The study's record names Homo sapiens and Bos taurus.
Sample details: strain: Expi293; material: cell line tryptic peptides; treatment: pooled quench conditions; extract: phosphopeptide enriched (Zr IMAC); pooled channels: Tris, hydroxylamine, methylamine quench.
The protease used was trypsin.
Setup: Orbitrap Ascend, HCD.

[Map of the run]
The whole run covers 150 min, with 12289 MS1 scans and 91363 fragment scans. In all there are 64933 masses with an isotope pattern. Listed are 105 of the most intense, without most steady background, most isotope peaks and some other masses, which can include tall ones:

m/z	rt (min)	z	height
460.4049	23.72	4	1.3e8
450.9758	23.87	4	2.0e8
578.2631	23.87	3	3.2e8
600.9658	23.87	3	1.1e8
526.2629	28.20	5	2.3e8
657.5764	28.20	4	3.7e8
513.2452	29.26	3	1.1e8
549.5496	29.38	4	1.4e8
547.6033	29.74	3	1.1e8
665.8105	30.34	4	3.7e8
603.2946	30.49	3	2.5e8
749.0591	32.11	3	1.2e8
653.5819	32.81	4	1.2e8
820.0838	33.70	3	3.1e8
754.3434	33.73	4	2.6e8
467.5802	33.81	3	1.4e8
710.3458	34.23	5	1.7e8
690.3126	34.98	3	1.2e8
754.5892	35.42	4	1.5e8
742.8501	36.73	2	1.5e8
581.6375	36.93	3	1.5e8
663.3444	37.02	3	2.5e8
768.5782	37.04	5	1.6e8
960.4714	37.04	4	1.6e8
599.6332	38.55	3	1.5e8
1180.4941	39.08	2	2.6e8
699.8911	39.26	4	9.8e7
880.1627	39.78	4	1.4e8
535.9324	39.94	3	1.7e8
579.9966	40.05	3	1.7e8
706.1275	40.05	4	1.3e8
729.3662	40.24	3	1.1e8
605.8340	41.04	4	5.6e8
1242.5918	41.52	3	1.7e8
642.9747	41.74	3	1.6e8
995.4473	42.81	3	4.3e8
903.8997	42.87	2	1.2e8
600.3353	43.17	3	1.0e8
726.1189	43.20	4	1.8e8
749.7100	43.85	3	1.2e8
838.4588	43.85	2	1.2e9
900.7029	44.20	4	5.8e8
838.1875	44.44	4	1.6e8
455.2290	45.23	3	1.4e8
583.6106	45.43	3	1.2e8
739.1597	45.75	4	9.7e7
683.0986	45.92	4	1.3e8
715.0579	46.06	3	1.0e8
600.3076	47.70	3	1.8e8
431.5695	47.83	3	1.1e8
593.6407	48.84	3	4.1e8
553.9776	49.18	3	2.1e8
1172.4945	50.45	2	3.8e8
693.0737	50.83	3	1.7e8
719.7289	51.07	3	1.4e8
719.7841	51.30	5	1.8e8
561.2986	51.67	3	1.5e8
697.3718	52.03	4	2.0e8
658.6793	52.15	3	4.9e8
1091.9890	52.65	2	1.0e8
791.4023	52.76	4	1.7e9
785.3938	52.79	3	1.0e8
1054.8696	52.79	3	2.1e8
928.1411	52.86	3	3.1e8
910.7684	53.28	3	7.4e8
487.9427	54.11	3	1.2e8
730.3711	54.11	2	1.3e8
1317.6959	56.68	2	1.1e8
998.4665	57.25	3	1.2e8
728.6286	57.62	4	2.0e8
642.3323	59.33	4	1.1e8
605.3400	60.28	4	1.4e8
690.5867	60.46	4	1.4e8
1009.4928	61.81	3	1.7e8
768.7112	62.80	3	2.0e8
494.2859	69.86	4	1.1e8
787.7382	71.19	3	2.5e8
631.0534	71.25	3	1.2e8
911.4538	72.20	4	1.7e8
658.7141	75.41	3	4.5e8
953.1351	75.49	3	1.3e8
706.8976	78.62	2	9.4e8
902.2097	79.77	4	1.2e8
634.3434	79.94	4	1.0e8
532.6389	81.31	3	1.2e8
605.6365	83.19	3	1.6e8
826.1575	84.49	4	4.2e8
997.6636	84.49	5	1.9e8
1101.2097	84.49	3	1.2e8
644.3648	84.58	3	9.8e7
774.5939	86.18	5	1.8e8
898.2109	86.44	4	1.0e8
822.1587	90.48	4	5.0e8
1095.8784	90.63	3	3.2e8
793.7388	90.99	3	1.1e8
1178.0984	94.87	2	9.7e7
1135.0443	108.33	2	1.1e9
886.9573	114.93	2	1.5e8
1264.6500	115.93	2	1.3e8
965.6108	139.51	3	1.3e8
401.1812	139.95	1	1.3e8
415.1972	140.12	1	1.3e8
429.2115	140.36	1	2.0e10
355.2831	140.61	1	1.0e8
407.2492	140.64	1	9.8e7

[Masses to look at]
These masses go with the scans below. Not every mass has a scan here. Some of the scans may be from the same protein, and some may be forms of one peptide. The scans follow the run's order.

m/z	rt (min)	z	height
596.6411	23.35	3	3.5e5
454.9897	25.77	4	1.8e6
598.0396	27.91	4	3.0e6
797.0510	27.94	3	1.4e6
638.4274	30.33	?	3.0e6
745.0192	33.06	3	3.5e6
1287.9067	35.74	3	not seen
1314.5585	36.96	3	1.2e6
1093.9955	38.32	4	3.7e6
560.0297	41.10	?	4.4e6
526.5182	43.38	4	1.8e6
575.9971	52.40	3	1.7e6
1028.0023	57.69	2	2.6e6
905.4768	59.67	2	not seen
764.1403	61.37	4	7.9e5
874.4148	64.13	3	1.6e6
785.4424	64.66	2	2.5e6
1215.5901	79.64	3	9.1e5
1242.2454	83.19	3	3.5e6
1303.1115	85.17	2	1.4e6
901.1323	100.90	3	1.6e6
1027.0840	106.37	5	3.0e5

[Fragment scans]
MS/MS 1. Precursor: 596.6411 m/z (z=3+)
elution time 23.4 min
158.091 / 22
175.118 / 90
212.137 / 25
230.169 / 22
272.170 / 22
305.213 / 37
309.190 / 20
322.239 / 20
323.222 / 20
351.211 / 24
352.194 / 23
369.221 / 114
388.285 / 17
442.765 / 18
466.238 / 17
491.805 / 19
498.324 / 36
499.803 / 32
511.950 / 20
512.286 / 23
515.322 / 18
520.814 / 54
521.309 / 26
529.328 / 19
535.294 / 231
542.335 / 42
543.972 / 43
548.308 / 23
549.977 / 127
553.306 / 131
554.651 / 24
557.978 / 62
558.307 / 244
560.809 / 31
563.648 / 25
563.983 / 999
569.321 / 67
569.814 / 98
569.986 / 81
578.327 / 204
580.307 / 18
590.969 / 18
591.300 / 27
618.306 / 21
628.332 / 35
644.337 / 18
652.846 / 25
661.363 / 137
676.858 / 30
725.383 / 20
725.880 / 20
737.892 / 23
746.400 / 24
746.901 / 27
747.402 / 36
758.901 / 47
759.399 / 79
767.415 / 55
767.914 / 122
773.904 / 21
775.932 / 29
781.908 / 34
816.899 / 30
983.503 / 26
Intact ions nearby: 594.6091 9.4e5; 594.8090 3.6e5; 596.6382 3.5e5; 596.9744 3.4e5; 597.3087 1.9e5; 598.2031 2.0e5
Assigned peaks: y1 +R at 175.12, y2 +P at 272.17, y3 +P at 369.22, b6^2 at 442.77, b7^2 +R at 520.81, b8^2 +D at 578.33, y1-17 at 158.09, y3-18 at 351.21, y3-17 at 352.19, y5-98 at 535.29, b2-17 at 515.32, b8-18^2 at 569.32, b8-17^2 at 569.81, b10-98^2 at 661.36, precursor-98^3 at 563.98, precursor-17^3 at 590.97, whole tag at 305.21, precursor-17^3 13C at 591.30
Matches: {"(+304.21)-ARPAPSRDPS(+79.97)PPR": "probable, 95%"}
Source protein: Nucleolar MIF4G domain-containing protein 1 (NOM1, Q5C9Z4)

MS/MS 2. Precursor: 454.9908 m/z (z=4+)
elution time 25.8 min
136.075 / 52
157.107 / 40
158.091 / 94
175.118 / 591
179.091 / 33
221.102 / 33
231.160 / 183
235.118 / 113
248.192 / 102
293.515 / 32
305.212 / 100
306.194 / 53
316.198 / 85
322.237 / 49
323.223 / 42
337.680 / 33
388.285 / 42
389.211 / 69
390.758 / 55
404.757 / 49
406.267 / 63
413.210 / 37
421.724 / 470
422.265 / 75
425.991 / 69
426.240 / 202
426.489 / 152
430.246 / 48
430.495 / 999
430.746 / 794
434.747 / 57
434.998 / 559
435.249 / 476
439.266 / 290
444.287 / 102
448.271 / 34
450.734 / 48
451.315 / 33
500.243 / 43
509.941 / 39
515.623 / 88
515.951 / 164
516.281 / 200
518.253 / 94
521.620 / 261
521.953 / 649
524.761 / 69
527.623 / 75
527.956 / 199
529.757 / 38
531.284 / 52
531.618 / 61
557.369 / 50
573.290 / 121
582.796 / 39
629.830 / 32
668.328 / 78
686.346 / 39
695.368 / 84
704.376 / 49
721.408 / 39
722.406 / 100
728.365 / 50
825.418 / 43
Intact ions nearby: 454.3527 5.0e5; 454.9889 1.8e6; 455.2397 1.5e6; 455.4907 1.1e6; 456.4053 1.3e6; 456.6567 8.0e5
Assigned peaks: y1 +R at 175.12, y3 +VD at 389.21, y4 +E at 518.25, y5^2 +R at 337.68, y7^2 +PA at 421.72, b1^2 +(+304.21)-R at 231.16, b4^2 +IPH at 404.76, b10^3 at 509.94, y1-18 at 157.11, y1-17 at 158.09, y4-18 at 500.24, y6-17 at 728.37, y7-17 at 825.42, y7-17^2 at 413.21, y9-98^2 at 524.76, y10-98^2 at 573.29, y11-98^2 at 629.83, b2-17 at 557.37, b5-98^2 at 439.27, precursor-98^4 at 430.50, precursor-17^4 at 450.73, int PAREVD at 668.33, whole tag at 305.21, precursor-98^4 13C at 430.75
Matches: {"(+304.21)-RIPHS(+79.97)PAREVDR": "confident, 99%"}
Source protein: Liprin-alpha-1 (PPFIA1, Q13136)

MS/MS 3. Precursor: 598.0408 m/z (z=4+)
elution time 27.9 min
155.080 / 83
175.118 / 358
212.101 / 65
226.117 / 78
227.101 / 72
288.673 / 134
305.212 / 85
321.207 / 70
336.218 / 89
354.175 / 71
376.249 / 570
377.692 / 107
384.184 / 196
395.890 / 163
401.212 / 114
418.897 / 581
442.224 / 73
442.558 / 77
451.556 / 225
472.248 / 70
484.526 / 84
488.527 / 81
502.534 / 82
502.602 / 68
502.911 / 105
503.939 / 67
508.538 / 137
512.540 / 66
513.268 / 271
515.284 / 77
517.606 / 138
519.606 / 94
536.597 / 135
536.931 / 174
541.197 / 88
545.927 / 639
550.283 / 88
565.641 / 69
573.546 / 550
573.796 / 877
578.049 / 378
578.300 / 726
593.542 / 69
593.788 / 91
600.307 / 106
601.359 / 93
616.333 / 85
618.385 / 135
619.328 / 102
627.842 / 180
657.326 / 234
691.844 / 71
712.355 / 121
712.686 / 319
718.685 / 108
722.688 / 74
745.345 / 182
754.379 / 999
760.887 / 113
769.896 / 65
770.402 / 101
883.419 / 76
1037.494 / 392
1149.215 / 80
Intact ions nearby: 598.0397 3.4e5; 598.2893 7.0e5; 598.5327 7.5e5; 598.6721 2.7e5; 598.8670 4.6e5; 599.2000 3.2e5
Assigned peaks: y1 +R at 175.12, y3 +PE at 401.21, y4 +A at 472.25, y6 +GA at 600.31, y7 +G at 657.33, y8 +P at 754.38, y8^2 at 377.69, y9 +E at 883.42, y11 +PG at 1037.49, b2^2 +(+304.21)-RD at 288.67, b7^2 at 515.28, b8^3 +R at 395.89, b9^3 +S(+79.97) at 451.56, b11^3 +PG at 502.91, b12^3 +E at 545.93, y3-17 at 384.18, b3-17 at 616.33, b5-17 at 770.40, b9-98^2 at 627.84, precursor-98^4 at 573.55, precursor-18^4 at 593.54, precursor-17^4 at 593.79, int GP at 155.08, int GPG at 212.10, int EP at 227.10, int PGGAA at 354.18, whole tag at 305.21, precursor-98^4 13C at 573.80
Matches: {"(+304.21)-RDGPGLERS(+79.97)PGEPGGAAPER": "confident, 99%"}
Source protein: NAD-dependent protein deacetylase sirtuin-1 (SIRT1, Q96EB6)

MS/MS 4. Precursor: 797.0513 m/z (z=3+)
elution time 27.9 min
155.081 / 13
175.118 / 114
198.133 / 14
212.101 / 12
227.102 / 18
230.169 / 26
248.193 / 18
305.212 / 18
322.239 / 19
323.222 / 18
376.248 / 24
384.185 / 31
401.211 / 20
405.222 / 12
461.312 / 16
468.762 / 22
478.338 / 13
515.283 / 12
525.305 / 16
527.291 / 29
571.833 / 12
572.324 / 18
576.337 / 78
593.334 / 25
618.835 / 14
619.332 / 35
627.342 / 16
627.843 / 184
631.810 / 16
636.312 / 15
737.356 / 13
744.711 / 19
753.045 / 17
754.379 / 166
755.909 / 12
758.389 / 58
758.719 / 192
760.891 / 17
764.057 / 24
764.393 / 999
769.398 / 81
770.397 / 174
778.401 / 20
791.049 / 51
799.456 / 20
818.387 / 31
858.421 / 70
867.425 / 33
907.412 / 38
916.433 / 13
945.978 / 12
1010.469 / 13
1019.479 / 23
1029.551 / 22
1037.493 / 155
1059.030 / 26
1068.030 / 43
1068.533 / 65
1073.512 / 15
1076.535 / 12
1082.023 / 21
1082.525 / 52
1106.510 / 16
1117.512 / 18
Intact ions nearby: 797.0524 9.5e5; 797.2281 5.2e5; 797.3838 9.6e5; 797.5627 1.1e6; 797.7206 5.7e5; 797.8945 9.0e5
Same neutral mass as scan 3, in a different charge state and at about the same time. Recurring here: scan 3's b7^2, y1, y3, y8 and y11.
Assigned peaks: y1 +R at 175.12, y3 +PE at 401.21, y8 at 754.38, y11 +PGE at 1037.49, y18^2 at 907.41, b1 +(+304.21)-R at 461.31, b2 +D at 576.34, b7 at 1029.55, b7^2 at 515.28, b8^2 +R at 593.33, b12^2 at 818.39, y3-17 at 384.19, y8-17 at 737.36, y11-18 at 1019.48, y12-98 at 1106.51, y13-98^2 at 631.81, y18-98^2 at 858.42, b5-17 at 770.40, b9-98^2 at 627.84, b12-98^2 at 769.40, b17-98^2 at 945.98, b19-98^2 at 1059.03, precursor-98^3 at 764.39, precursor-18^3 at 791.05, int GP at 155.08, int GPG at 212.10, int EP at 227.10, whole tag at 305.21
Matches: {"(+304.21)-RDGPGLERS(+79.97)PGEPGGAAPER": "probable, 90%"}
Source protein: NAD-dependent protein deacetylase sirtuin-1 (SIRT1, Q96EB6)

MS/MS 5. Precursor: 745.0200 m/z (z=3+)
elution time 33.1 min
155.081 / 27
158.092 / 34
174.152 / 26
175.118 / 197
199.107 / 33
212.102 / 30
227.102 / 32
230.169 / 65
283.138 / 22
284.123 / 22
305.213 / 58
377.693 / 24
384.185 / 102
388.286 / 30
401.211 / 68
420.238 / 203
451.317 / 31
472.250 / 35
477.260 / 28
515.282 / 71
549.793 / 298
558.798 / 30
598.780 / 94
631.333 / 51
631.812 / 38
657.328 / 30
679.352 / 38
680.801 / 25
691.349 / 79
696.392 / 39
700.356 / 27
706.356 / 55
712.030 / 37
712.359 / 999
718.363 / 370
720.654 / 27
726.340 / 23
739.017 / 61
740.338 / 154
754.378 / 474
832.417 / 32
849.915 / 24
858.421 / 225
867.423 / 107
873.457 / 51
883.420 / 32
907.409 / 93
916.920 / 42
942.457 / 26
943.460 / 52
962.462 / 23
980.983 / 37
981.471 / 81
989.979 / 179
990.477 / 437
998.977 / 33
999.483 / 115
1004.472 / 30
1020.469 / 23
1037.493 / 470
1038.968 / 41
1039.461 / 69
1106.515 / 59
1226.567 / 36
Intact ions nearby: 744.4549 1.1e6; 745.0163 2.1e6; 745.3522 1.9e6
Against scan 4, this peptide measures about 156.09 Da lighter. The peaks in common include that scan's y1, y3, y8, y11 and y18^2. Moved by the same mass, divided by the ion's charge: scan 4's b2 to 420.24 (b1 here), b7 to 873.46 (b6 here), b8^2 to 515.28 (b7^2 here), b12^2 to 740.34 (b11^2 here).
Assigned peaks: y1 +R at 175.12, y3 +PE at 401.21, y4 +A at 472.25, y7 +GGA at 657.33, y8 +P at 754.38, y8^2 at 377.69, y9 +E at 883.42, y11 +PG at 1037.49, y13^2 +RS(+79.97) at 680.80, y18^2 at 907.41, b1 +(+304.21)-D at 420.24, b2 +G at 477.26, b4 +PG at 631.33, b6 +LE at 873.46, b7^2 +R at 515.28, b8^2 +S(+79.97) at 598.78, b11^2 +PGE at 740.34, b16^2 at 916.92, y1-17 at 158.09, y3-17 at 384.19, y11-17 at 1020.47, y12-98 at 1106.52, y13-98^2 at 631.81, y18-98^2 at 858.42, b8-98^2 at 549.79, b11-98^2 at 691.35, b15-98^2 at 832.42, b18-98^2 at 980.98, precursor-98^3 at 712.36, precursor-18^3 at 739.02, int GP at 155.08, int EP-28 at 199.11, int GPG at 212.10, int EP at 227.10, int PGGA at 283.14, int PGE at 284.12, whole tag at 305.21
Matches: {"(+304.21)-DGPGLERS(+79.97)PGEPGGAAPER": "confident, 99%"}
Source protein: NAD-dependent protein deacetylase sirtuin-1 (SIRT1, Q96EB6)

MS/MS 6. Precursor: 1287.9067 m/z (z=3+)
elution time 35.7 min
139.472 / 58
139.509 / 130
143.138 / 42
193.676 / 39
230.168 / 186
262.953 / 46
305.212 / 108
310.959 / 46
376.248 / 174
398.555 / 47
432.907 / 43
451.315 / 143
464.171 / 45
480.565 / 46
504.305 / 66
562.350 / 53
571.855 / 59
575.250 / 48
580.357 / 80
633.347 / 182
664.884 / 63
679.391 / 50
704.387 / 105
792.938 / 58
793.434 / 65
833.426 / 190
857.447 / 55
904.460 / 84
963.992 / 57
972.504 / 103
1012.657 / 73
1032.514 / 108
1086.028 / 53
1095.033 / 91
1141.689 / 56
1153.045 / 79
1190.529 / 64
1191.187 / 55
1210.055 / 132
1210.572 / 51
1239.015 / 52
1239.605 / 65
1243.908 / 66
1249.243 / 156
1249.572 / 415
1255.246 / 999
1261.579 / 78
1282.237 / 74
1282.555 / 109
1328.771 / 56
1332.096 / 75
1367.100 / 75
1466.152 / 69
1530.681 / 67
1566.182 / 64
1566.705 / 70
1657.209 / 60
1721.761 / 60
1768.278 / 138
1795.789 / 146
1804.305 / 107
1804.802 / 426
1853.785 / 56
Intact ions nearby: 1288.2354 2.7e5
Assigned peaks: y1 +K(+304.21) at 451.32, y2 +E at 580.36, y3 +K(+304.21) at 1012.66, y4 +E at 1141.69, y8^2 at 792.94, y9^2 +E at 857.45, y11^2 +TE at 972.50, b1 +(+304.21)-A at 376.25, b2 +Q at 504.31, b3 +E at 633.35, b4 +A at 704.39, b5 +E at 833.43, b6 +A at 904.46, b7 +Q at 1032.51, y2-18 at 562.35, y11-17^2 at 963.99, y13-17^2 at 1086.03, whole tag at 305.21, y8^2 13C at 793.43
Matches: {"(+304.21)-AQEAEAQS(+79.97)EDDDEDTEEEQGEEK(+304.21)EK(+304.21) at M+1": "probable, 90%", "(+304.21)-AQEAEAQSEDDDEDT(+79.97)EEEQGEEK(+304.21)EK(+304.21) at M+1": "unlikely, 5%"}
The peaks do not settle the modification site.
Source protein: Nucleolar MIF4G domain-containing protein 1 (NOM1, Q5C9Z4)

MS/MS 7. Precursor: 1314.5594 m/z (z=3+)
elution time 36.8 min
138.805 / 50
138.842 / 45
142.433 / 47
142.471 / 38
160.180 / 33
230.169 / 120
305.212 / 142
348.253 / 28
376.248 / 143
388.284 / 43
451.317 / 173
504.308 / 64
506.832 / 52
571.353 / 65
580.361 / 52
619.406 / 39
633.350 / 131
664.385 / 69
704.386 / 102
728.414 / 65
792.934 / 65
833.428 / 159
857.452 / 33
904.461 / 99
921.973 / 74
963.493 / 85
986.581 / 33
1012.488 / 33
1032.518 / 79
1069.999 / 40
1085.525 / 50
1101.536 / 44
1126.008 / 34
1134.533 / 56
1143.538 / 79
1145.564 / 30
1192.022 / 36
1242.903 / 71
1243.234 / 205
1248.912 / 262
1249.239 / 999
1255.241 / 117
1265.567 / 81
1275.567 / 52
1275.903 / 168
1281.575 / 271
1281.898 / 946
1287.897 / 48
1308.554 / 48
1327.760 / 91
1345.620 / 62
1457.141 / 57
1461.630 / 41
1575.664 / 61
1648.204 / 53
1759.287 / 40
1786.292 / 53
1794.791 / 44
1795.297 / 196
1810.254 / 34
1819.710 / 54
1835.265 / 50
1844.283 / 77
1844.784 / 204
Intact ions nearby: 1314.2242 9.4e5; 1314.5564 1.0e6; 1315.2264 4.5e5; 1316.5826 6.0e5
Assigned peaks: y1 +K(+304.21) at 451.32, y2 +E at 580.36, y3^2 +K(+304.21) at 506.83, y4^2 +E at 571.35, y6 +GE at 1327.76, y6^2 at 664.39, y7^2 +Q at 728.41, y8^2 +E at 792.93, y9^2 +E at 857.45, y10^2 +E at 921.97, y11^2 +T(+79.97) at 1012.49, y12^2 +D at 1070.00, y13^2 +E at 1134.53, y14^2 +D at 1192.02, b1 +(+304.21)-A at 376.25, b2 +Q at 504.31, b3 +E at 633.35, b4 +A at 704.39, b5 +E at 833.43, b6 +A at 904.46, b7 +Q at 1032.52, y11-98^2 at 963.49, y13-98^2 at 1085.53, y13-17^2 at 1126.01, b8-98 at 1101.54, b10-98 at 1345.62, b12-98 at 1575.66, b14-98 at 1819.71, a1 at 348.25, precursor-98^3 at 1281.58, precursor-17^3 at 1308.55, whole tag at 305.21
Matches: {"(+304.21)-AQEAEAQS(+79.97)EDDDEDT(+79.97)EEEQGEEK(+304.21)EK(+304.21) at M+1": "confident, 99%"}
Source protein: Nucleolar MIF4G domain-containing protein 1 (NOM1, Q5C9Z4)

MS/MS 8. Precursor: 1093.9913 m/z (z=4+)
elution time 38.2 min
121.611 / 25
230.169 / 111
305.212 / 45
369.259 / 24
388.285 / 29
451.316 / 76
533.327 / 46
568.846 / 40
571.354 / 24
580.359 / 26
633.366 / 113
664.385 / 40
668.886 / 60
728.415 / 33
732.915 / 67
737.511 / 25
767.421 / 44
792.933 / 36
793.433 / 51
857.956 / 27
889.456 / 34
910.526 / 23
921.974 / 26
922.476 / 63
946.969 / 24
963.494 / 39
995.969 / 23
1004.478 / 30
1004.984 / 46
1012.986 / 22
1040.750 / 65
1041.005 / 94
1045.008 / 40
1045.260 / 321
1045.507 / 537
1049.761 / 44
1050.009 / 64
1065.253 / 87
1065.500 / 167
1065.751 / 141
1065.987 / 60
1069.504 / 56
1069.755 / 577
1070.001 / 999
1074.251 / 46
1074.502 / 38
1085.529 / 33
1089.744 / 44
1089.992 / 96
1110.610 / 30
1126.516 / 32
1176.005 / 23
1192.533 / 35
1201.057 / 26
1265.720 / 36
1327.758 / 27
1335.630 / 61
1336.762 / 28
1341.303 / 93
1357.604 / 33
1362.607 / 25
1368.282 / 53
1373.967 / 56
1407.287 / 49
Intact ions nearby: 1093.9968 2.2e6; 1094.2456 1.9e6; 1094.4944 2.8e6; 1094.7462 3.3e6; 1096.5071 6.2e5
Assigned peaks: y1 +K(+304.21) at 451.32, y2 +E at 580.36, y4^2 +EK(+304.21) at 571.35, y6 +GE at 1327.76, y6^2 at 664.39, y7^2 +Q at 728.42, y8^2 +E at 792.93, y10^2 +EE at 921.97, y12^2 +DT(+79.97) at 1070.00, b1 +(+304.21)-K(+304.21) at 737.51, b1^2 at 369.26, b4^2 +AQE at 533.33, b5^2 +A at 568.85, b6 +E at 1265.72, b6^2 at 633.37, b7 +A at 1336.76, b7^2 at 668.89, b8^2 +Q at 732.92, y11-98^2 at 963.49, y13-98^2 at 1085.53, b9-98^2 at 767.42, b11-98^2 at 889.46, b12-98^2 at 946.97, b13-98^2 at 1004.48, b15-98^2 at 1126.52, precursor-98^4 at 1069.50, precursor-17^4 at 1089.74, whole tag at 305.21, y8^2 13C at 793.43, b13-98^2 13C at 1004.98, precursor-17^4 13C at 1089.99
Matches: {"(+304.21)-K(+304.21)AQEAEAQS(+79.97)EDDDEDT(+79.97)EEEQGEEK(+304.21)EK(+304.21)": "confident, 99%"}
Source protein: Nucleolar MIF4G domain-containing protein 1 (NOM1, Q5C9Z4)

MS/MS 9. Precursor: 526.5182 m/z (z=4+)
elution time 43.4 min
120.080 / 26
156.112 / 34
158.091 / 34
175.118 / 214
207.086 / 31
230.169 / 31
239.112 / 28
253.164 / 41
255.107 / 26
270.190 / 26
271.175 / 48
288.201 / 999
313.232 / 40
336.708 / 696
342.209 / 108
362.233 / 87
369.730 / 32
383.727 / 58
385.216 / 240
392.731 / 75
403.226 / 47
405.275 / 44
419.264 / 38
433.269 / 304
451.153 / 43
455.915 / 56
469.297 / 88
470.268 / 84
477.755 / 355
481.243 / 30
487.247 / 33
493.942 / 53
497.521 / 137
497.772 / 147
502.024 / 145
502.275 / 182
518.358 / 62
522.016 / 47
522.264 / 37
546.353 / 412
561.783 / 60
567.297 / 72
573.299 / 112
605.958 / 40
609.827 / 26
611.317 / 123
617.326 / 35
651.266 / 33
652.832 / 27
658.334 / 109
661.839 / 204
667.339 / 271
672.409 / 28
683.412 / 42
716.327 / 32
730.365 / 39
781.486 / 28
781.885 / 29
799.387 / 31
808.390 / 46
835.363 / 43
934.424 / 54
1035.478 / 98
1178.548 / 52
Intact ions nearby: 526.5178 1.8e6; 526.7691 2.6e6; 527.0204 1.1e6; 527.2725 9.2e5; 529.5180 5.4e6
Assigned peaks: y1 +R at 175.12, y2 +I at 288.20, y3 +D at 403.23, y5 +IR at 672.41, y5^2 at 336.71, b1 +(+304.21)-G at 362.23, b2 +A at 433.27, b3 +L at 546.35, b4 +H at 683.41, b4^2 at 342.21, b5^2 +T at 392.73, b10^2 at 716.33, b13^3 +IRD at 605.96, y1-17 at 158.09, y2-18 at 270.19, y2-17 at 271.18, y3-18 at 385.22, y9-98^2 at 561.78, y10-98^2 at 611.32, y11-98^2 at 661.84, y12-98^2 at 730.37, b5-18^2 at 383.73, b9-98^2 at 609.83, b10-98^2 at 667.34, a2 at 405.28, a3 at 518.36, precursor-98^4 at 502.02, precursor-18^4 at 522.02, precursor-17^4 at 522.26, int HT at 239.11, precursor-98^4 13C at 502.28
Matches: {"(+304.21)-GALHTVS(+79.97)HEDIRDIR": "confident, 99%"}
Source protein: Liprin-alpha-1 (PPFIA1, Q13136)

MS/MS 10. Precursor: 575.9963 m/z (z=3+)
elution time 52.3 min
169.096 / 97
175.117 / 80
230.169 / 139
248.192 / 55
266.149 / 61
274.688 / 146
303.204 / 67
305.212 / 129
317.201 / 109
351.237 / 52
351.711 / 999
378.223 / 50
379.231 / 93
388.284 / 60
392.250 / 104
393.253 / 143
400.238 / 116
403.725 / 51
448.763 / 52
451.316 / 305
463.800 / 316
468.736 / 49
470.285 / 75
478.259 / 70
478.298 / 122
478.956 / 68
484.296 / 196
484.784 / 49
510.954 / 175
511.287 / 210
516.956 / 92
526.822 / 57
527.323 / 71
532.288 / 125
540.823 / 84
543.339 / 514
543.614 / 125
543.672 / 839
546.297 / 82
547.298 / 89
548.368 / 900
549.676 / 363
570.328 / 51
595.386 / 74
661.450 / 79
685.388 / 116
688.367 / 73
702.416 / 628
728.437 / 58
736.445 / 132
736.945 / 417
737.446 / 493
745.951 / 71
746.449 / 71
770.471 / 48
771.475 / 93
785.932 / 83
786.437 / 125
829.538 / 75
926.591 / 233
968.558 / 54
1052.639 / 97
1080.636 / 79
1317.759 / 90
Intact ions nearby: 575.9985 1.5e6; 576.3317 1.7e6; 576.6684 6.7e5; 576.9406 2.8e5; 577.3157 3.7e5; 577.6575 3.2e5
Assigned peaks: y1 +K(+304.21) at 451.32, y2 +P at 548.37, y2^2 at 274.69, y3 +L at 661.45, y5 +PA at 829.54, y6 +P at 926.59, y6^2 at 463.80, y7^2 +S(+79.97) at 547.30, b3^2 +(+304.21)-RTA at 317.20, b4-98 at 702.42, b4-98^2 at 351.71, b5-98^2 at 400.24, b6-98^2 at 448.76, b8-98 at 1080.64, b8-98^2 at 540.82, precursor-98^3 at 543.34, int PA at 169.10, int PPA at 266.15, int PPAL at 379.23, whole tag at 305.21, precursor-98^3 13C at 543.67
Matches: {"(+304.21)-RTAS(+79.97)PPALPK(+304.21)": "confident, 99%"}
Source protein: PR domain zinc finger protein 2 (PRDM2, Q13029)

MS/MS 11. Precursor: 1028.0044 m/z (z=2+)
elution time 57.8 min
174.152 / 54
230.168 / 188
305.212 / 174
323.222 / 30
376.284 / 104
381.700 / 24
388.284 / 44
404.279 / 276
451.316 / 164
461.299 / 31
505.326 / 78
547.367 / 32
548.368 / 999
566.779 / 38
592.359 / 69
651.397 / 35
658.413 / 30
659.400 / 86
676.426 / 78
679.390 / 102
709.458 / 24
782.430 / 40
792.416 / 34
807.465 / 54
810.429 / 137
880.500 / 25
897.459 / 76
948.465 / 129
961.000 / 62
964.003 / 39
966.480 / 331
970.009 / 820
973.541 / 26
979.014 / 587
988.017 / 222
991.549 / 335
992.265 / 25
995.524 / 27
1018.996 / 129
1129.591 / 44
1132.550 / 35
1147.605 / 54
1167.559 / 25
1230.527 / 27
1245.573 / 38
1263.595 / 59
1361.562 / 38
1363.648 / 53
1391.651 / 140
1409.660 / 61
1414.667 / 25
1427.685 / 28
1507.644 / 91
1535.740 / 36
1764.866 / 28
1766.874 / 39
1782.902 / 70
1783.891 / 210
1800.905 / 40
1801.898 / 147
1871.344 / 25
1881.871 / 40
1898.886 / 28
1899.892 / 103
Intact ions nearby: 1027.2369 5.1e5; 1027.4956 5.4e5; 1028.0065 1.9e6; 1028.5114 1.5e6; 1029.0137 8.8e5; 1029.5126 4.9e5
Assigned peaks: y1 +K(+304.21) at 451.32, y2 +P at 548.37, y3 +Q at 676.43, y4 +M at 807.47, y6 +PS at 991.55, y8 +SS(+79.97) at 1245.57, b1 +(+304.21)-V at 404.28, b2 +T at 505.33, b3 +S at 592.36, b4 +S at 679.39, b5 +M at 810.43, b6 +S at 897.46, b11 at 1507.64, y3-18 at 658.41, y3-17 at 659.40, y6-18 at 973.54, y8-98 at 1147.61, b5-18 at 792.42, b7-98 at 966.48, b9-18 at 1230.53, b10-18 at 1361.56, b11-98 at 1409.66, a1 at 376.28, a4 at 651.40, a5 at 782.43, precursor-98^2 at 979.01, precursor-18^2 at 1019.00, whole tag at 305.21
Matches: {"(+304.21)-VTSSMSS(+79.97)PSMQPK(+304.21)": "confident, 99%"}
Source protein: Liprin-alpha-1 (PPFIA1, Q13136)

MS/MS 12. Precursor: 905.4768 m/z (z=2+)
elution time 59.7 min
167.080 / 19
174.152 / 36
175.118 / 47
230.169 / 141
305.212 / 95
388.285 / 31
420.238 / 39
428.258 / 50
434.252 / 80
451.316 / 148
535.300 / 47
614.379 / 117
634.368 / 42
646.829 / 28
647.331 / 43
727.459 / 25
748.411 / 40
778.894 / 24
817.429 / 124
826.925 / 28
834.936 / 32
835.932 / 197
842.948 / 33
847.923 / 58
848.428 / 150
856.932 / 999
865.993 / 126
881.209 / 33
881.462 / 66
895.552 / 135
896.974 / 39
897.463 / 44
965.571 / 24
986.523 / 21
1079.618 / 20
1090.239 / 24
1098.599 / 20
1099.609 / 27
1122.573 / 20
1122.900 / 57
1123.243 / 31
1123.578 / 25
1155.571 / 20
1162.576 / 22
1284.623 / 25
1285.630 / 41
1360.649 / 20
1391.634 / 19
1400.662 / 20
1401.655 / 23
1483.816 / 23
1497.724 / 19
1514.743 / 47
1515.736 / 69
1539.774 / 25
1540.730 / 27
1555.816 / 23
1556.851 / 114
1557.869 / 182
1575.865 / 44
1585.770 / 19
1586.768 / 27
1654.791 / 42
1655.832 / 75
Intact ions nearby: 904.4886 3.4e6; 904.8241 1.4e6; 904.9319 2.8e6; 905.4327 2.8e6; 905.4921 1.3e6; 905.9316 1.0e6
Assigned peaks: y1 +K(+304.21) at 451.32, y2 +Y at 614.38, y3 +I at 727.46, y5 +PA at 895.55, b1 +(+304.21)-E at 434.25, b2 +T at 535.30, b3 +V at 634.37, b4 +N at 748.41, b5-98 at 817.43, b8-98 at 1098.60, precursor-17^2 at 896.97, whole tag at 305.21, b8-98 13C at 1099.61
Matches: {"(+304.21)-ETVNS(+79.97)PAIYK(+304.21)": "confident, 99%"}
Source protein: Probable U3 small nucleolar RNA-associated protein 11 (UTP11, Q9Y3A2)

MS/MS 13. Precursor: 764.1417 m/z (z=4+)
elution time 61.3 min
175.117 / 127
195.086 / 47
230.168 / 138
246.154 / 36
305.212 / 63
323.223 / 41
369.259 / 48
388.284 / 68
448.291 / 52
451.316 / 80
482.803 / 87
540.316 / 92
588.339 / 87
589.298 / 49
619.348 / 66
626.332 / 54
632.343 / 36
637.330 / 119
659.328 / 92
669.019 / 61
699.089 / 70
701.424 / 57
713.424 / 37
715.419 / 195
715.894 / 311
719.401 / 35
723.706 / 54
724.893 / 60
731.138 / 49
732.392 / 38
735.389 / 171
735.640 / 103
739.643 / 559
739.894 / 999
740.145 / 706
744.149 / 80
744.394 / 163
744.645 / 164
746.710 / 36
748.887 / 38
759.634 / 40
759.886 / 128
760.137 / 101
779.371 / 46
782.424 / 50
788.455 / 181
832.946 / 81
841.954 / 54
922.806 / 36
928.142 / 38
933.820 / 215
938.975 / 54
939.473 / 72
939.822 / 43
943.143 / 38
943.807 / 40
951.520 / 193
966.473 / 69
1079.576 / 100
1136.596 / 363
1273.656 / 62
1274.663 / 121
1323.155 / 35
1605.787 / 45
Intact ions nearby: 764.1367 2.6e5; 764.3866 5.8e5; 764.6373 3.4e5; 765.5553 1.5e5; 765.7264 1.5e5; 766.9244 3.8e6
Assigned peaks: y1 +R at 175.12, y2 +A at 246.15, y5 +LQT at 588.34, y6 +I at 701.42, y7 +S at 788.46, y8 +Y at 951.52, y9 +Q at 1079.58, y10 +G at 1136.60, y11 +H at 1273.66, y11^2 at 637.33, y14^2 +SGT at 759.89, y15 +S at 1605.79, y18^2 +ASI at 938.98, b1^2 +(+304.21)-K(+304.21) at 369.26, b3^2 +SA at 448.29, b5^2 +S(+79.97)D at 589.30, b4-98^2 at 482.80, b5-98^2 at 540.32, b7-98^2 at 619.35, b7-18^2 at 659.33, b9-98^2 at 719.40, b12-98^2 at 841.95, precursor-98^4 at 739.64, precursor-18^4 at 759.63, int HG at 195.09, whole tag at 305.21, precursor-98^4 13C at 739.89, precursor-98^4 13C2 at 740.15, y18^2 13C at 939.47
Matches: {"(+304.21)-K(+304.21)SAS(+79.97)DASISSGTHGQYSILQTAR": "likely, 80%", "(+304.21)-K(+304.21)S(+79.97)ASDASISSGTHGQYSILQTAR": "unlikely, 20%"}
The peaks do not settle the modification site.
Source protein: Synaptojanin-2 (SYNJ2, O15056)

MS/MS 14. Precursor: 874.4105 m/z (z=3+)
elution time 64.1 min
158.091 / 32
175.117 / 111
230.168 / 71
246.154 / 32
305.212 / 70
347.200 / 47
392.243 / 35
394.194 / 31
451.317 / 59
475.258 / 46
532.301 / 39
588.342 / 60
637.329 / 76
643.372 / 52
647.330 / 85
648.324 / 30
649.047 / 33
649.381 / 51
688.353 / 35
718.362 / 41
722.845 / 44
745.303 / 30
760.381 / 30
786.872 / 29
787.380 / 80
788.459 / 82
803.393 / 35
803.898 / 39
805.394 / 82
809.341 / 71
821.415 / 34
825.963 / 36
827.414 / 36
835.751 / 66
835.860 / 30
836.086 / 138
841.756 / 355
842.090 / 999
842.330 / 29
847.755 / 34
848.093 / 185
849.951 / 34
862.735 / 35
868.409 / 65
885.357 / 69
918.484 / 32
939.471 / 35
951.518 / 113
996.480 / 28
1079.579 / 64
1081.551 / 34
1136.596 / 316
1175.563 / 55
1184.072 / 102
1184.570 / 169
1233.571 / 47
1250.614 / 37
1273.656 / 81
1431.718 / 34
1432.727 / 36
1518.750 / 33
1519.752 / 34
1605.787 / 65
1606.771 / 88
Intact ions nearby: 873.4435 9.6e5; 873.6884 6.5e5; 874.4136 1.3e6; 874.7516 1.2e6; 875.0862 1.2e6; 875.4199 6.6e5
Assigned peaks: y1 +R at 175.12, y2 +A at 246.15, y3 +T at 347.20, y4 +Q at 475.26, y5 +L at 588.34, y7 +SI at 788.46, y8 +Y at 951.52, y9 +Q at 1079.58, y10 +G at 1136.60, y11 +H at 1273.66, y11^2 at 637.33, y13 +GT at 1431.72, y14 +S at 1518.75, y15 +S at 1605.79, y15^2 at 803.39, y19^2 at 996.48, b1 +(+304.21)-S at 392.24, b4 +AS(+79.97)D at 745.30, b14^2 at 835.86, y1-17 at 158.09, b3-98 at 532.30, b4-98 at 647.33, b5-98 at 718.36, b6-98 at 805.39, b6-18 at 885.36, b7-98 at 918.48, b11-98 at 1250.61, b13-98^2 at 722.85, b14-98^2 at 786.87, precursor-98^3 at 841.76, precursor-18^3 at 868.41, whole tag at 305.21, y15^2 13C at 803.90, precursor-98^3 13C at 842.09, y13 13C at 1432.73, y14 13C at 1519.75
Matches: {"(+304.21)-SAS(+79.97)DASISSGTHGQYSILQTAR": "probable, 95%"}
Source protein: Synaptojanin-2 (SYNJ2, O15056)

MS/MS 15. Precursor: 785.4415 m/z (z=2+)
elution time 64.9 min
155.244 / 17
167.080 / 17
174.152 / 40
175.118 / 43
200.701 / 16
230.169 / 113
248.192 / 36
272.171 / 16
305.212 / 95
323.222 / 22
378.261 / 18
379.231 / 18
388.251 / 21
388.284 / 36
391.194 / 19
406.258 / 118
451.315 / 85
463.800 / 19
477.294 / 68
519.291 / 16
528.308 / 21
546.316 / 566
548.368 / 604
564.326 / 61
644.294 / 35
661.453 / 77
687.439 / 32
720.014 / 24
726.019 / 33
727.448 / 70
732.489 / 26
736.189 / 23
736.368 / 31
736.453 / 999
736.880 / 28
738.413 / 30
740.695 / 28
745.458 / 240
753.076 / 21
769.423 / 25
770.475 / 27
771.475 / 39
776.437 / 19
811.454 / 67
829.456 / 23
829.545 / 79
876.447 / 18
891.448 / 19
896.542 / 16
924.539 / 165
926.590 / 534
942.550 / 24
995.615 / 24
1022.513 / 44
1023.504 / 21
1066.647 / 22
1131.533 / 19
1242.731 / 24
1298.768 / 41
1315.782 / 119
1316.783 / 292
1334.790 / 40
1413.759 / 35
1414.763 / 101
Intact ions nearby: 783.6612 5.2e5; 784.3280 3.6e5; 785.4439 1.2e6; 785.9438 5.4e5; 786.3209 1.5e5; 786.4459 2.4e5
Against scan 10, the neutral mass is about 156.10 Da lighter. Shared peaks include that scan's y1, y2, y3, y5, y6 and y6^2.
Assigned peaks: y1 +K(+304.21) at 451.32, y2 +P at 548.37, y3 +L at 661.45, y4 +A at 732.49, y5 +P at 829.55, y6 +P at 926.59, y6^2 at 463.80, b1 +(+304.21)-T at 406.26, b2 +A at 477.29, b3 +S(+79.97) at 644.29, b7 at 1022.51, y7-98 at 995.62, y8-98 at 1066.65, b3-98 at 546.32, b6-98 at 811.45, b7-98 at 924.54, a1 at 378.26, precursor-98^2 at 736.45, precursor-18^2 at 776.44, int PPAL at 379.23, whole tag at 305.21
Matches: {"(+304.21)-TAS(+79.97)PPALPK(+304.21)": "confident, 99%"}
Source protein: PR domain zinc finger protein 2 (PRDM2, Q13029)

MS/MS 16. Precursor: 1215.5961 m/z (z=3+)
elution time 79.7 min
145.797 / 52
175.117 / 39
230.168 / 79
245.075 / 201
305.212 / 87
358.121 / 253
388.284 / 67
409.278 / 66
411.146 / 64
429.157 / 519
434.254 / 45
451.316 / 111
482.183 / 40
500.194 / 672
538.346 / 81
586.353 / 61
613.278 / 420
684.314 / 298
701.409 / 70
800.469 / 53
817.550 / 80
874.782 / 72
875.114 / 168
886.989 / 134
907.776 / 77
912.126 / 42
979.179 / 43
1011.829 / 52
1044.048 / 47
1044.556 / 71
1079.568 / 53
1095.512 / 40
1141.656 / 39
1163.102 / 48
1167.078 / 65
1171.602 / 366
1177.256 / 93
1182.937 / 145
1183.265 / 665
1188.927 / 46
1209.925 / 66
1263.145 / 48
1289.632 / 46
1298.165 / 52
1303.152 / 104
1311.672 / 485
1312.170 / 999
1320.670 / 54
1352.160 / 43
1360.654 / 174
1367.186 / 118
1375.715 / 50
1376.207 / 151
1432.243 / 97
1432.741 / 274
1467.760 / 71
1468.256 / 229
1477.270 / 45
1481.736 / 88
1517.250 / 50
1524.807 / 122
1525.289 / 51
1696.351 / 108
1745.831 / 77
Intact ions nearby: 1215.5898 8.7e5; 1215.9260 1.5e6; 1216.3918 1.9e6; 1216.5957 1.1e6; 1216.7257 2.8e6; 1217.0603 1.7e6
Assigned peaks: y1 +K(+304.21) at 451.32, y4 +PLR at 817.55, y4^2 at 409.28, y8^2 at 586.35, y14^2 at 886.99, y18^2 at 1044.05, y19^2 +A at 1079.57, y21^2 +PS at 1171.60, y25^2 at 1360.65, b3 +(+42.01)-ADE at 358.12, b4 +A at 429.16, b5 +A at 500.19, b6 +L at 613.28, b7 +A at 684.31, y21-17^2 at 1163.10, y24-98^2 at 1263.15, y25-98^2 at 1311.67, y27-98^2 at 1432.24, y28-98^2 at 1467.76, b4-18 at 411.15, b5-18 at 482.18, precursor-98^3 at 1182.94, int DE at 245.08, whole tag at 305.21, y18^2 13C at 1044.56, y25-98^2 13C at 1312.17, y27-98^2 13C at 1432.74, y28-98^2 13C at 1468.26
Matches: {"(+42.01)-ADEAALALQPGGS(+79.97)PSAAGADREAASSPAGEPLRK(+304.21)": "probable, 90%"}
Source protein: NAD-dependent protein deacetylase sirtuin-1 (SIRT1, Q96EB6)

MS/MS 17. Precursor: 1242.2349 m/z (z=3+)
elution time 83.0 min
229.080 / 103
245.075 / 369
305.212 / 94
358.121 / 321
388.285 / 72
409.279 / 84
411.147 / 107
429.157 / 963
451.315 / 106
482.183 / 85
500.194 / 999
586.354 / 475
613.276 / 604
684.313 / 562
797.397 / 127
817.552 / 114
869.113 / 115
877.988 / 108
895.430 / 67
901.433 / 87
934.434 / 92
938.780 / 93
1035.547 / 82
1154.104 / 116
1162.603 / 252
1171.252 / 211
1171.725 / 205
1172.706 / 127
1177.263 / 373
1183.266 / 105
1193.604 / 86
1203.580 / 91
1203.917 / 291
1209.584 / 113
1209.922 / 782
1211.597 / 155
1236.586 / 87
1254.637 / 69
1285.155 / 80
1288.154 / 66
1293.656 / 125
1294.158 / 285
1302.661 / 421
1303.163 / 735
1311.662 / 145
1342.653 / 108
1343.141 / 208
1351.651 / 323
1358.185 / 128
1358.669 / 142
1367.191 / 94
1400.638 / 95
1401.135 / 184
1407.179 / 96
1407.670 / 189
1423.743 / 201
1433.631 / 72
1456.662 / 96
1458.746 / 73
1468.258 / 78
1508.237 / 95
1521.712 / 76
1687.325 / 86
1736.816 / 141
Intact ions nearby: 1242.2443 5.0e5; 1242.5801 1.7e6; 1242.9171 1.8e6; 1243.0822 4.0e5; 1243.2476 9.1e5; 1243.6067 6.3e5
Compared with scan 16, this peptide measures about 79.92 Da heavier. The peaks in common include that scan's b4, b5, b6, b7, y1, y4, y4^2 and y8^2. Moved by the same mass, divided by the ion's charge: scan 16's y25^2 to 1400.64.
Assigned peaks: y1 +K(+304.21) at 451.32, y4 +PLR at 817.55, y4^2 at 409.28, y8^2 at 586.35, y21^2 at 1211.60, y25^2 at 1400.64, b2 +(+42.01)-AD at 229.08, b3 +E at 358.12, b4 +A at 429.16, b5 +A at 500.19, b6 +L at 613.28, b7 +A at 684.31, b8 +L at 797.40, y14-98^2 at 877.99, y21-98^2 at 1162.60, y25-98^2 at 1351.65, b4-18 at 411.15, b5-18 at 482.18, precursor-98^3 at 1209.58, int DE at 245.08, whole tag at 305.21, y25^2 13C at 1401.14
Matches: {"(+42.01)-ADEAALALQPGGS(+79.97)PSAAGADREAASS(+79.97)PAGEPLRK(+304.21)": "likely, 70%", "(+42.01)-ADEAALALQPGGS(+79.97)PSAAGADREAAS(+79.97)SPAGEPLRK(+304.21)": "unlikely, 15%"}
The peaks do not settle the modification site.
Source protein: NAD-dependent protein deacetylase sirtuin-1 (SIRT1, Q96EB6)

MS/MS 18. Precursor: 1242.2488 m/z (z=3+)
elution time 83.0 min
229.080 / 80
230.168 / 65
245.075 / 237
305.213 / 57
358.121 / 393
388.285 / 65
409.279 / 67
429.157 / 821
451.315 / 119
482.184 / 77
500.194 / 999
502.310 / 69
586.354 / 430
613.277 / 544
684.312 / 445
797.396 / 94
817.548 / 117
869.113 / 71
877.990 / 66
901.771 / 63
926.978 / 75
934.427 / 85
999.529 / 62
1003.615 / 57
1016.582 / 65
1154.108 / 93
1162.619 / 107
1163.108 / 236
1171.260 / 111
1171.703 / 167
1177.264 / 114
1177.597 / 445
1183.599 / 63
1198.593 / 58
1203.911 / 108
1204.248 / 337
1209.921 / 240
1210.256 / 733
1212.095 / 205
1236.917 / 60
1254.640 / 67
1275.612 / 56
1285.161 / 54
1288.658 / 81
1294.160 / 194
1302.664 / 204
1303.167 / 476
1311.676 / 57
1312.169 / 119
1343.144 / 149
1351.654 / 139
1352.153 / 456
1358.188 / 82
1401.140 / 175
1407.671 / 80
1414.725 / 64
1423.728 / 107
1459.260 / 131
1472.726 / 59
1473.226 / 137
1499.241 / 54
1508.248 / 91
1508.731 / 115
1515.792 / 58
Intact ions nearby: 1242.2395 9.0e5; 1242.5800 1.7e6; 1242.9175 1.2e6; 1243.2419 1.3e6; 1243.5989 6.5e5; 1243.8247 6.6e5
Relative to scan 16, the neutral mass is about 79.96 Da heavier. The peaks in common include that scan's b4, b5, b6, b7, y1, y4, y4^2 and y8^2. Shifted by that mass, divided by the ion's charge: scan 16's y14^2 to 926.98.
Assigned peaks: y1 +K(+304.21) at 451.32, y4 +PLR at 817.55, y4^2 at 409.28, y6 +GE at 1003.62, y6^2 at 502.31, y8 +PA at 1171.70, y8^2 at 586.35, y14^2 at 926.98, b2 +(+42.01)-AD at 229.08, b3 +E at 358.12, b4 +A at 429.16, b5 +A at 500.19, b6 +L at 613.28, b7 +A at 684.31, b8 +L at 797.40, y14-98^2 at 877.99, y17-98^2 at 999.53, y25-98^2 at 1351.65, b5-18 at 482.18, int DE at 245.08, whole tag at 305.21
Matches: {"(+42.01)-ADEAALALQPGGS(+79.97)PSAAGADREAASS(+79.97)PAGEPLRK(+304.21)": "likely, 75%", "(+42.01)-ADEAALALQPGGS(+79.97)PSAAGADREAAS(+79.97)SPAGEPLRK(+304.21)": "unlikely, 10%"}
The peaks do not settle the modification site.
Source protein: NAD-dependent protein deacetylase sirtuin-1 (SIRT1, Q96EB6)

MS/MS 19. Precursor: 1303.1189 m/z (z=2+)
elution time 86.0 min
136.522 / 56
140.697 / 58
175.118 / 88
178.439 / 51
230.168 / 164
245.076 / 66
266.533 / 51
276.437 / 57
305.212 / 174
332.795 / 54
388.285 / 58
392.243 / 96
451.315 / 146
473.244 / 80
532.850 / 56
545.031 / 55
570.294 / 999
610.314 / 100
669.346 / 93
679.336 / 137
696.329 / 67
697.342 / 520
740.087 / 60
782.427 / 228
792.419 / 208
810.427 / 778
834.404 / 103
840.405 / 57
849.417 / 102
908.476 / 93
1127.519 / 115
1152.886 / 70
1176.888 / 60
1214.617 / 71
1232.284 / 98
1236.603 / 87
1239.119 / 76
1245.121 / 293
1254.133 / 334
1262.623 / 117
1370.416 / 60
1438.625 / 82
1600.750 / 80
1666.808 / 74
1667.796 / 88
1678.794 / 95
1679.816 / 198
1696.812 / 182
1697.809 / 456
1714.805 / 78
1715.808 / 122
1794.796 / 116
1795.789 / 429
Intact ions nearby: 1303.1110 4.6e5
Assigned peaks: y1 +R at 175.12, y5 at 473.24, y6 +P at 570.29, y18 at 1794.80, b1 +(+304.21)-S at 392.24, b3 +MS at 610.31, b4 +S at 697.34, b5 +I at 810.43, y18-98 at 1696.81, b4-18 at 679.34, b5-18 at 792.42, a4 at 669.35, whole tag at 305.21, y18-98 13C at 1697.81, y18 13C at 1795.79
Matches: {"(+304.21)-SMSSIPPYPASSLASSS(+79.97)PPGSGR at M+1": "possible, 50%", "(+304.21)-SMSSIPPYPAS(+79.97)SLASSSPPGSGR at M+1": "unlikely, 10%", "(+304.21)-SMSSIPPYPASS(+79.97)LASSSPPGSGR at M+1": "unlikely, 10%", "(+304.21)-SMSSIPPYPASSLAS(+79.97)SSPPGSGR at M+1": "unlikely, 10%"}
The peaks do not settle the modification site.
Source protein: Liprin-alpha-1 (PPFIA1, Q13136), if the peptide is right

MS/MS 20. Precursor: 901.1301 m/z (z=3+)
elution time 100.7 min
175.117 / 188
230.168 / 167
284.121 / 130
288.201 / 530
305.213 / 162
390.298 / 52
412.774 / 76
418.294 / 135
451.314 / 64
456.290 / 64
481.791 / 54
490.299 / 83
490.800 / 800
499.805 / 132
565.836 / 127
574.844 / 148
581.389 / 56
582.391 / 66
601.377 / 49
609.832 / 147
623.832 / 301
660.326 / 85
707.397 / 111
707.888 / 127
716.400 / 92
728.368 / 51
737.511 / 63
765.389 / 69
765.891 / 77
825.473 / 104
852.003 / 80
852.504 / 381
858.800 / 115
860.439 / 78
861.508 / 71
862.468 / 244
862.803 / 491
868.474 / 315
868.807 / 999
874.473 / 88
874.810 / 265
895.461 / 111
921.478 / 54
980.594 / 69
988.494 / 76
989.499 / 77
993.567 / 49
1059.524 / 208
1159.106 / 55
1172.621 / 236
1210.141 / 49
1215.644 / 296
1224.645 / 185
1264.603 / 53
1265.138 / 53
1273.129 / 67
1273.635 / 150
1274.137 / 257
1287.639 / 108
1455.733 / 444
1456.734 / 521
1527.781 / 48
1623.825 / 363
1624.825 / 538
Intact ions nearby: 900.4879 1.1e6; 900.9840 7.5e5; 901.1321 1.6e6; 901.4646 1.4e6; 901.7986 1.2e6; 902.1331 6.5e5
Assigned peaks: y1 +K(+304.21) at 451.31, y4 +LES(+79.97) at 860.44, y5 +Q at 988.49, b1 +(+304.21)-I at 418.29, b7 at 1059.52, b8 +I at 1172.62, b9 +T at 1273.64, b11^2 +QQ at 765.39, b14^2 +AIQ at 921.48, y11-18 at 1624.83, b11-98^2 at 716.40, b16-98^2 at 993.57, a1 at 390.30, precursor-98^3 at 868.47, precursor-17^3 at 895.46, whole tag at 305.21, b11^2 13C at 765.89, y5 13C at 989.50
Matches: {"(+304.21)-ISS(+79.97)RSGSITQQAIQLES(+79.97)K(+304.21)": "unlikely, 20%", "(+304.21)-ISSRSGSIT(+79.97)QQAIQLES(+79.97)K(+304.21)": "unlikely, 20%", "(+304.21)-ISSRS(+79.97)GSITQQAIQLES(+79.97)K(+304.21)": "unlikely, 20%", "(+304.21)-IS(+79.97)SRSGSITQQAIQLES(+79.97)K(+304.21)": "unlikely, 15%"}
The peaks do not settle the modification site.
Source protein: Calcium-activated chloride channel regulator 1 (CLCA3, A0A3Q1MDI0, Bos taurus), if the peptide is right

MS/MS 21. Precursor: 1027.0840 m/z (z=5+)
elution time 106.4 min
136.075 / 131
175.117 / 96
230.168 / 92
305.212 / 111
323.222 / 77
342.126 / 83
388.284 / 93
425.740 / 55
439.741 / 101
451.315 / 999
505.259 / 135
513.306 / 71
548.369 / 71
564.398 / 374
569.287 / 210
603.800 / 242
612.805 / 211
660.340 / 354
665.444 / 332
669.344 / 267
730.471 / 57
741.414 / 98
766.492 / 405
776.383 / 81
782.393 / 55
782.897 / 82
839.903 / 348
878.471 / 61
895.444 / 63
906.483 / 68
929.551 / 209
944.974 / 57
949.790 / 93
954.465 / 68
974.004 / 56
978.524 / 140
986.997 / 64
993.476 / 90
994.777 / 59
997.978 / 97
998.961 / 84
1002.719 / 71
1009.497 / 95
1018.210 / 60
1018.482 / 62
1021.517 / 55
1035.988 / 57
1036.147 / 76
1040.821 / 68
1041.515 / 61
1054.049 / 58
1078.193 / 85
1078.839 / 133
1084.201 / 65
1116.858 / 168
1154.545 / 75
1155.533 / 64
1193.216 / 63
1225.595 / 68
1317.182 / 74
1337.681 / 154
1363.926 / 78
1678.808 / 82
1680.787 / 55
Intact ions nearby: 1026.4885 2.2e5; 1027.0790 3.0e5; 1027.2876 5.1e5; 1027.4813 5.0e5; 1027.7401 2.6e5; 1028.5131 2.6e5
Assigned peaks: y1 +K(+304.21) at 451.32, y2 +I at 564.40, y3 +T at 665.44, y4 +T at 766.49, y5 +Y at 929.55, b2 +(+304.21)-AH at 513.31, b4 +VE at 741.41, b5 +H at 878.47, b5^2 at 439.74, b6^2 +M at 505.26, b7^2 +Q at 569.29, b8^2 +S at 612.81, b9 +L at 1337.68, b9^2 at 669.34, b11^2 +PE at 782.39, b12 +D at 1678.81, b12^2 at 839.90, b14^2 +PL at 944.97, b15^2 +E at 1009.50, b8-18^2 at 603.80, b9-18^2 at 660.34, int PED at 342.13, Y immonium at 136.08, whole tag at 305.21, b11^2 13C at 782.90
Matches: {"(+304.21)-AHVEHMQSLPEDPLETSK(+304.21)EEEELNDS(+79.97)S(+79.97)EELYTTIK(+304.21) at M+1": "unlikely, 25%", "(+304.21)-AHVEHMQSLPEDPLETS(+79.97)K(+304.21)EEEELNDS(+79.97)SEELYTTIK(+304.21) at M+1": "unlikely, 20%", "(+304.21)-AHVEHMQSLPEDPLETS(+79.97)K(+304.21)EEEELNDSS(+79.97)EELYTTIK(+304.21) at M+1": "unlikely, 15%", "(+304.21)-AHVEHMQSLPEDPLET(+79.97)S(+79.97)K(+304.21)EEEELNDSSEELYTTIK(+304.21) at M+1": "unlikely, 10%"}
The peaks do not settle the modification site.
Source protein: PR domain zinc finger protein 2 (PRDM2, Q13029), if the peptide is right

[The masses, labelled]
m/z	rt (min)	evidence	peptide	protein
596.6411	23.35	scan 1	(+304.21)-ARPAPSRDPS(+79.97)PPR	NOM1
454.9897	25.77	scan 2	(+304.21)-RIPHS(+79.97)PAREVDR	PPFIA1
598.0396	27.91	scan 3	(+304.21)-RDGPGLERS(+79.97)PGEPGGAAPER	SIRT1
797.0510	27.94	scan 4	(+304.21)-RDGPGLERS(+79.97)PGEPGGAAPER	SIRT1
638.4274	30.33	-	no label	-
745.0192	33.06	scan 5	(+304.21)-DGPGLERS(+79.97)PGEPGGAAPER	SIRT1
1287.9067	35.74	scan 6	(+304.21)-AQEAEAQS(+79.97)EDDDEDTEEEQGEEK(+304.21)EK(+304.21) at M+1 (site uncertain)	NOM1
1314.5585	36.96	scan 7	(+304.21)-AQEAEAQS(+79.97)EDDDEDT(+79.97)EEEQGEEK(+304.21)EK(+304.21) at M+1	NOM1
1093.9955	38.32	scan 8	(+304.21)-K(+304.21)AQEAEAQS(+79.97)EDDDEDT(+79.97)EEEQGEEK(+304.21)EK(+304.21)	NOM1
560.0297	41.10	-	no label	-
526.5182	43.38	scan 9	(+304.21)-GALHTVS(+79.97)HEDIRDIR	PPFIA1
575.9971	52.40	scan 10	(+304.21)-RTAS(+79.97)PPALPK(+304.21)	PRDM2
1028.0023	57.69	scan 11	(+304.21)-VTSSMSS(+79.97)PSMQPK(+304.21)	PPFIA1
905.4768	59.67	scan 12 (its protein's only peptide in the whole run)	(+304.21)-ETVNS(+79.97)PAIYK(+304.21)	UTP11 (rests on one peptide)
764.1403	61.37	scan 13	(+304.21)-K(+304.21)SAS(+79.97)DASISSGTHGQYSILQTAR (site uncertain)	SYNJ2
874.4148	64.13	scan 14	(+304.21)-SAS(+79.97)DASISSGTHGQYSILQTAR	SYNJ2
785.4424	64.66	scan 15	(+304.21)-TAS(+79.97)PPALPK(+304.21)	PRDM2
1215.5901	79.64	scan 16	(+42.01)-ADEAALALQPGGS(+79.97)PSAAGADREAASSPAGEPLRK(+304.21)	SIRT1
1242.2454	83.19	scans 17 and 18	(+42.01)-ADEAALALQPGGS(+79.97)PSAAGADREAASS(+79.97)PAGEPLRK(+304.21) (site uncertain)	SIRT1
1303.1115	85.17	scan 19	(+304.21)-SMSSIPPYPASSLASSS(+79.97)PPGSGR at M+1 (uncertain)	PPFIA1, if the peptide is right
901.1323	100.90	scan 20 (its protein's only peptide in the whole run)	(+304.21)-ISS(+79.97)RSGSITQQAIQLES(+79.97)K(+304.21) (only a guess)	CLCA3, if the peptide is right (rests on one peptide)
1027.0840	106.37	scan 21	(+304.21)-AHVEHMQSLPEDPLETSK(+304.21)EEEELNDS(+79.97)S(+79.97)EELYTTIK(+304.21) at M+1 (only a guess)	PRDM2, if the peptide is right

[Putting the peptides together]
- Scans 1, 6, 7 and 8: 3 peptides of Nucleolar MIF4G domain-containing protein 1 (NOM1, Q5C9Z4). These scans cover residues 130-142 and 272-297 of its 860 residues.
- Scans 2, 9 and 11: 3 peptides of Liprin-alpha-1 (PPFIA1, Q13136). These scans cover residues 704-715, 757-771 and 1166-1178 of its 1202 residues. Scan 19 may belong here too.
- Scans 3, 4, 5, 16, 17 and 18: 3 peptides of NAD-dependent protein deacetylase sirtuin-1 (SIRT1, Q96EB6). These scans cover residues 2-35 and 39-58 of its 747 residues.
- Scans 10 and 15: 2 peptides of PR domain zinc finger protein 2 (PRDM2, Q13029). These scans cover residues 640-649 of its 1718 residues. Scan 21 may belong here too.
- Scans 13 and 14: 2 peptides of Synaptojanin-2 (SYNJ2, O15056). These scans cover residues 1121-1143 of its 1496 residues.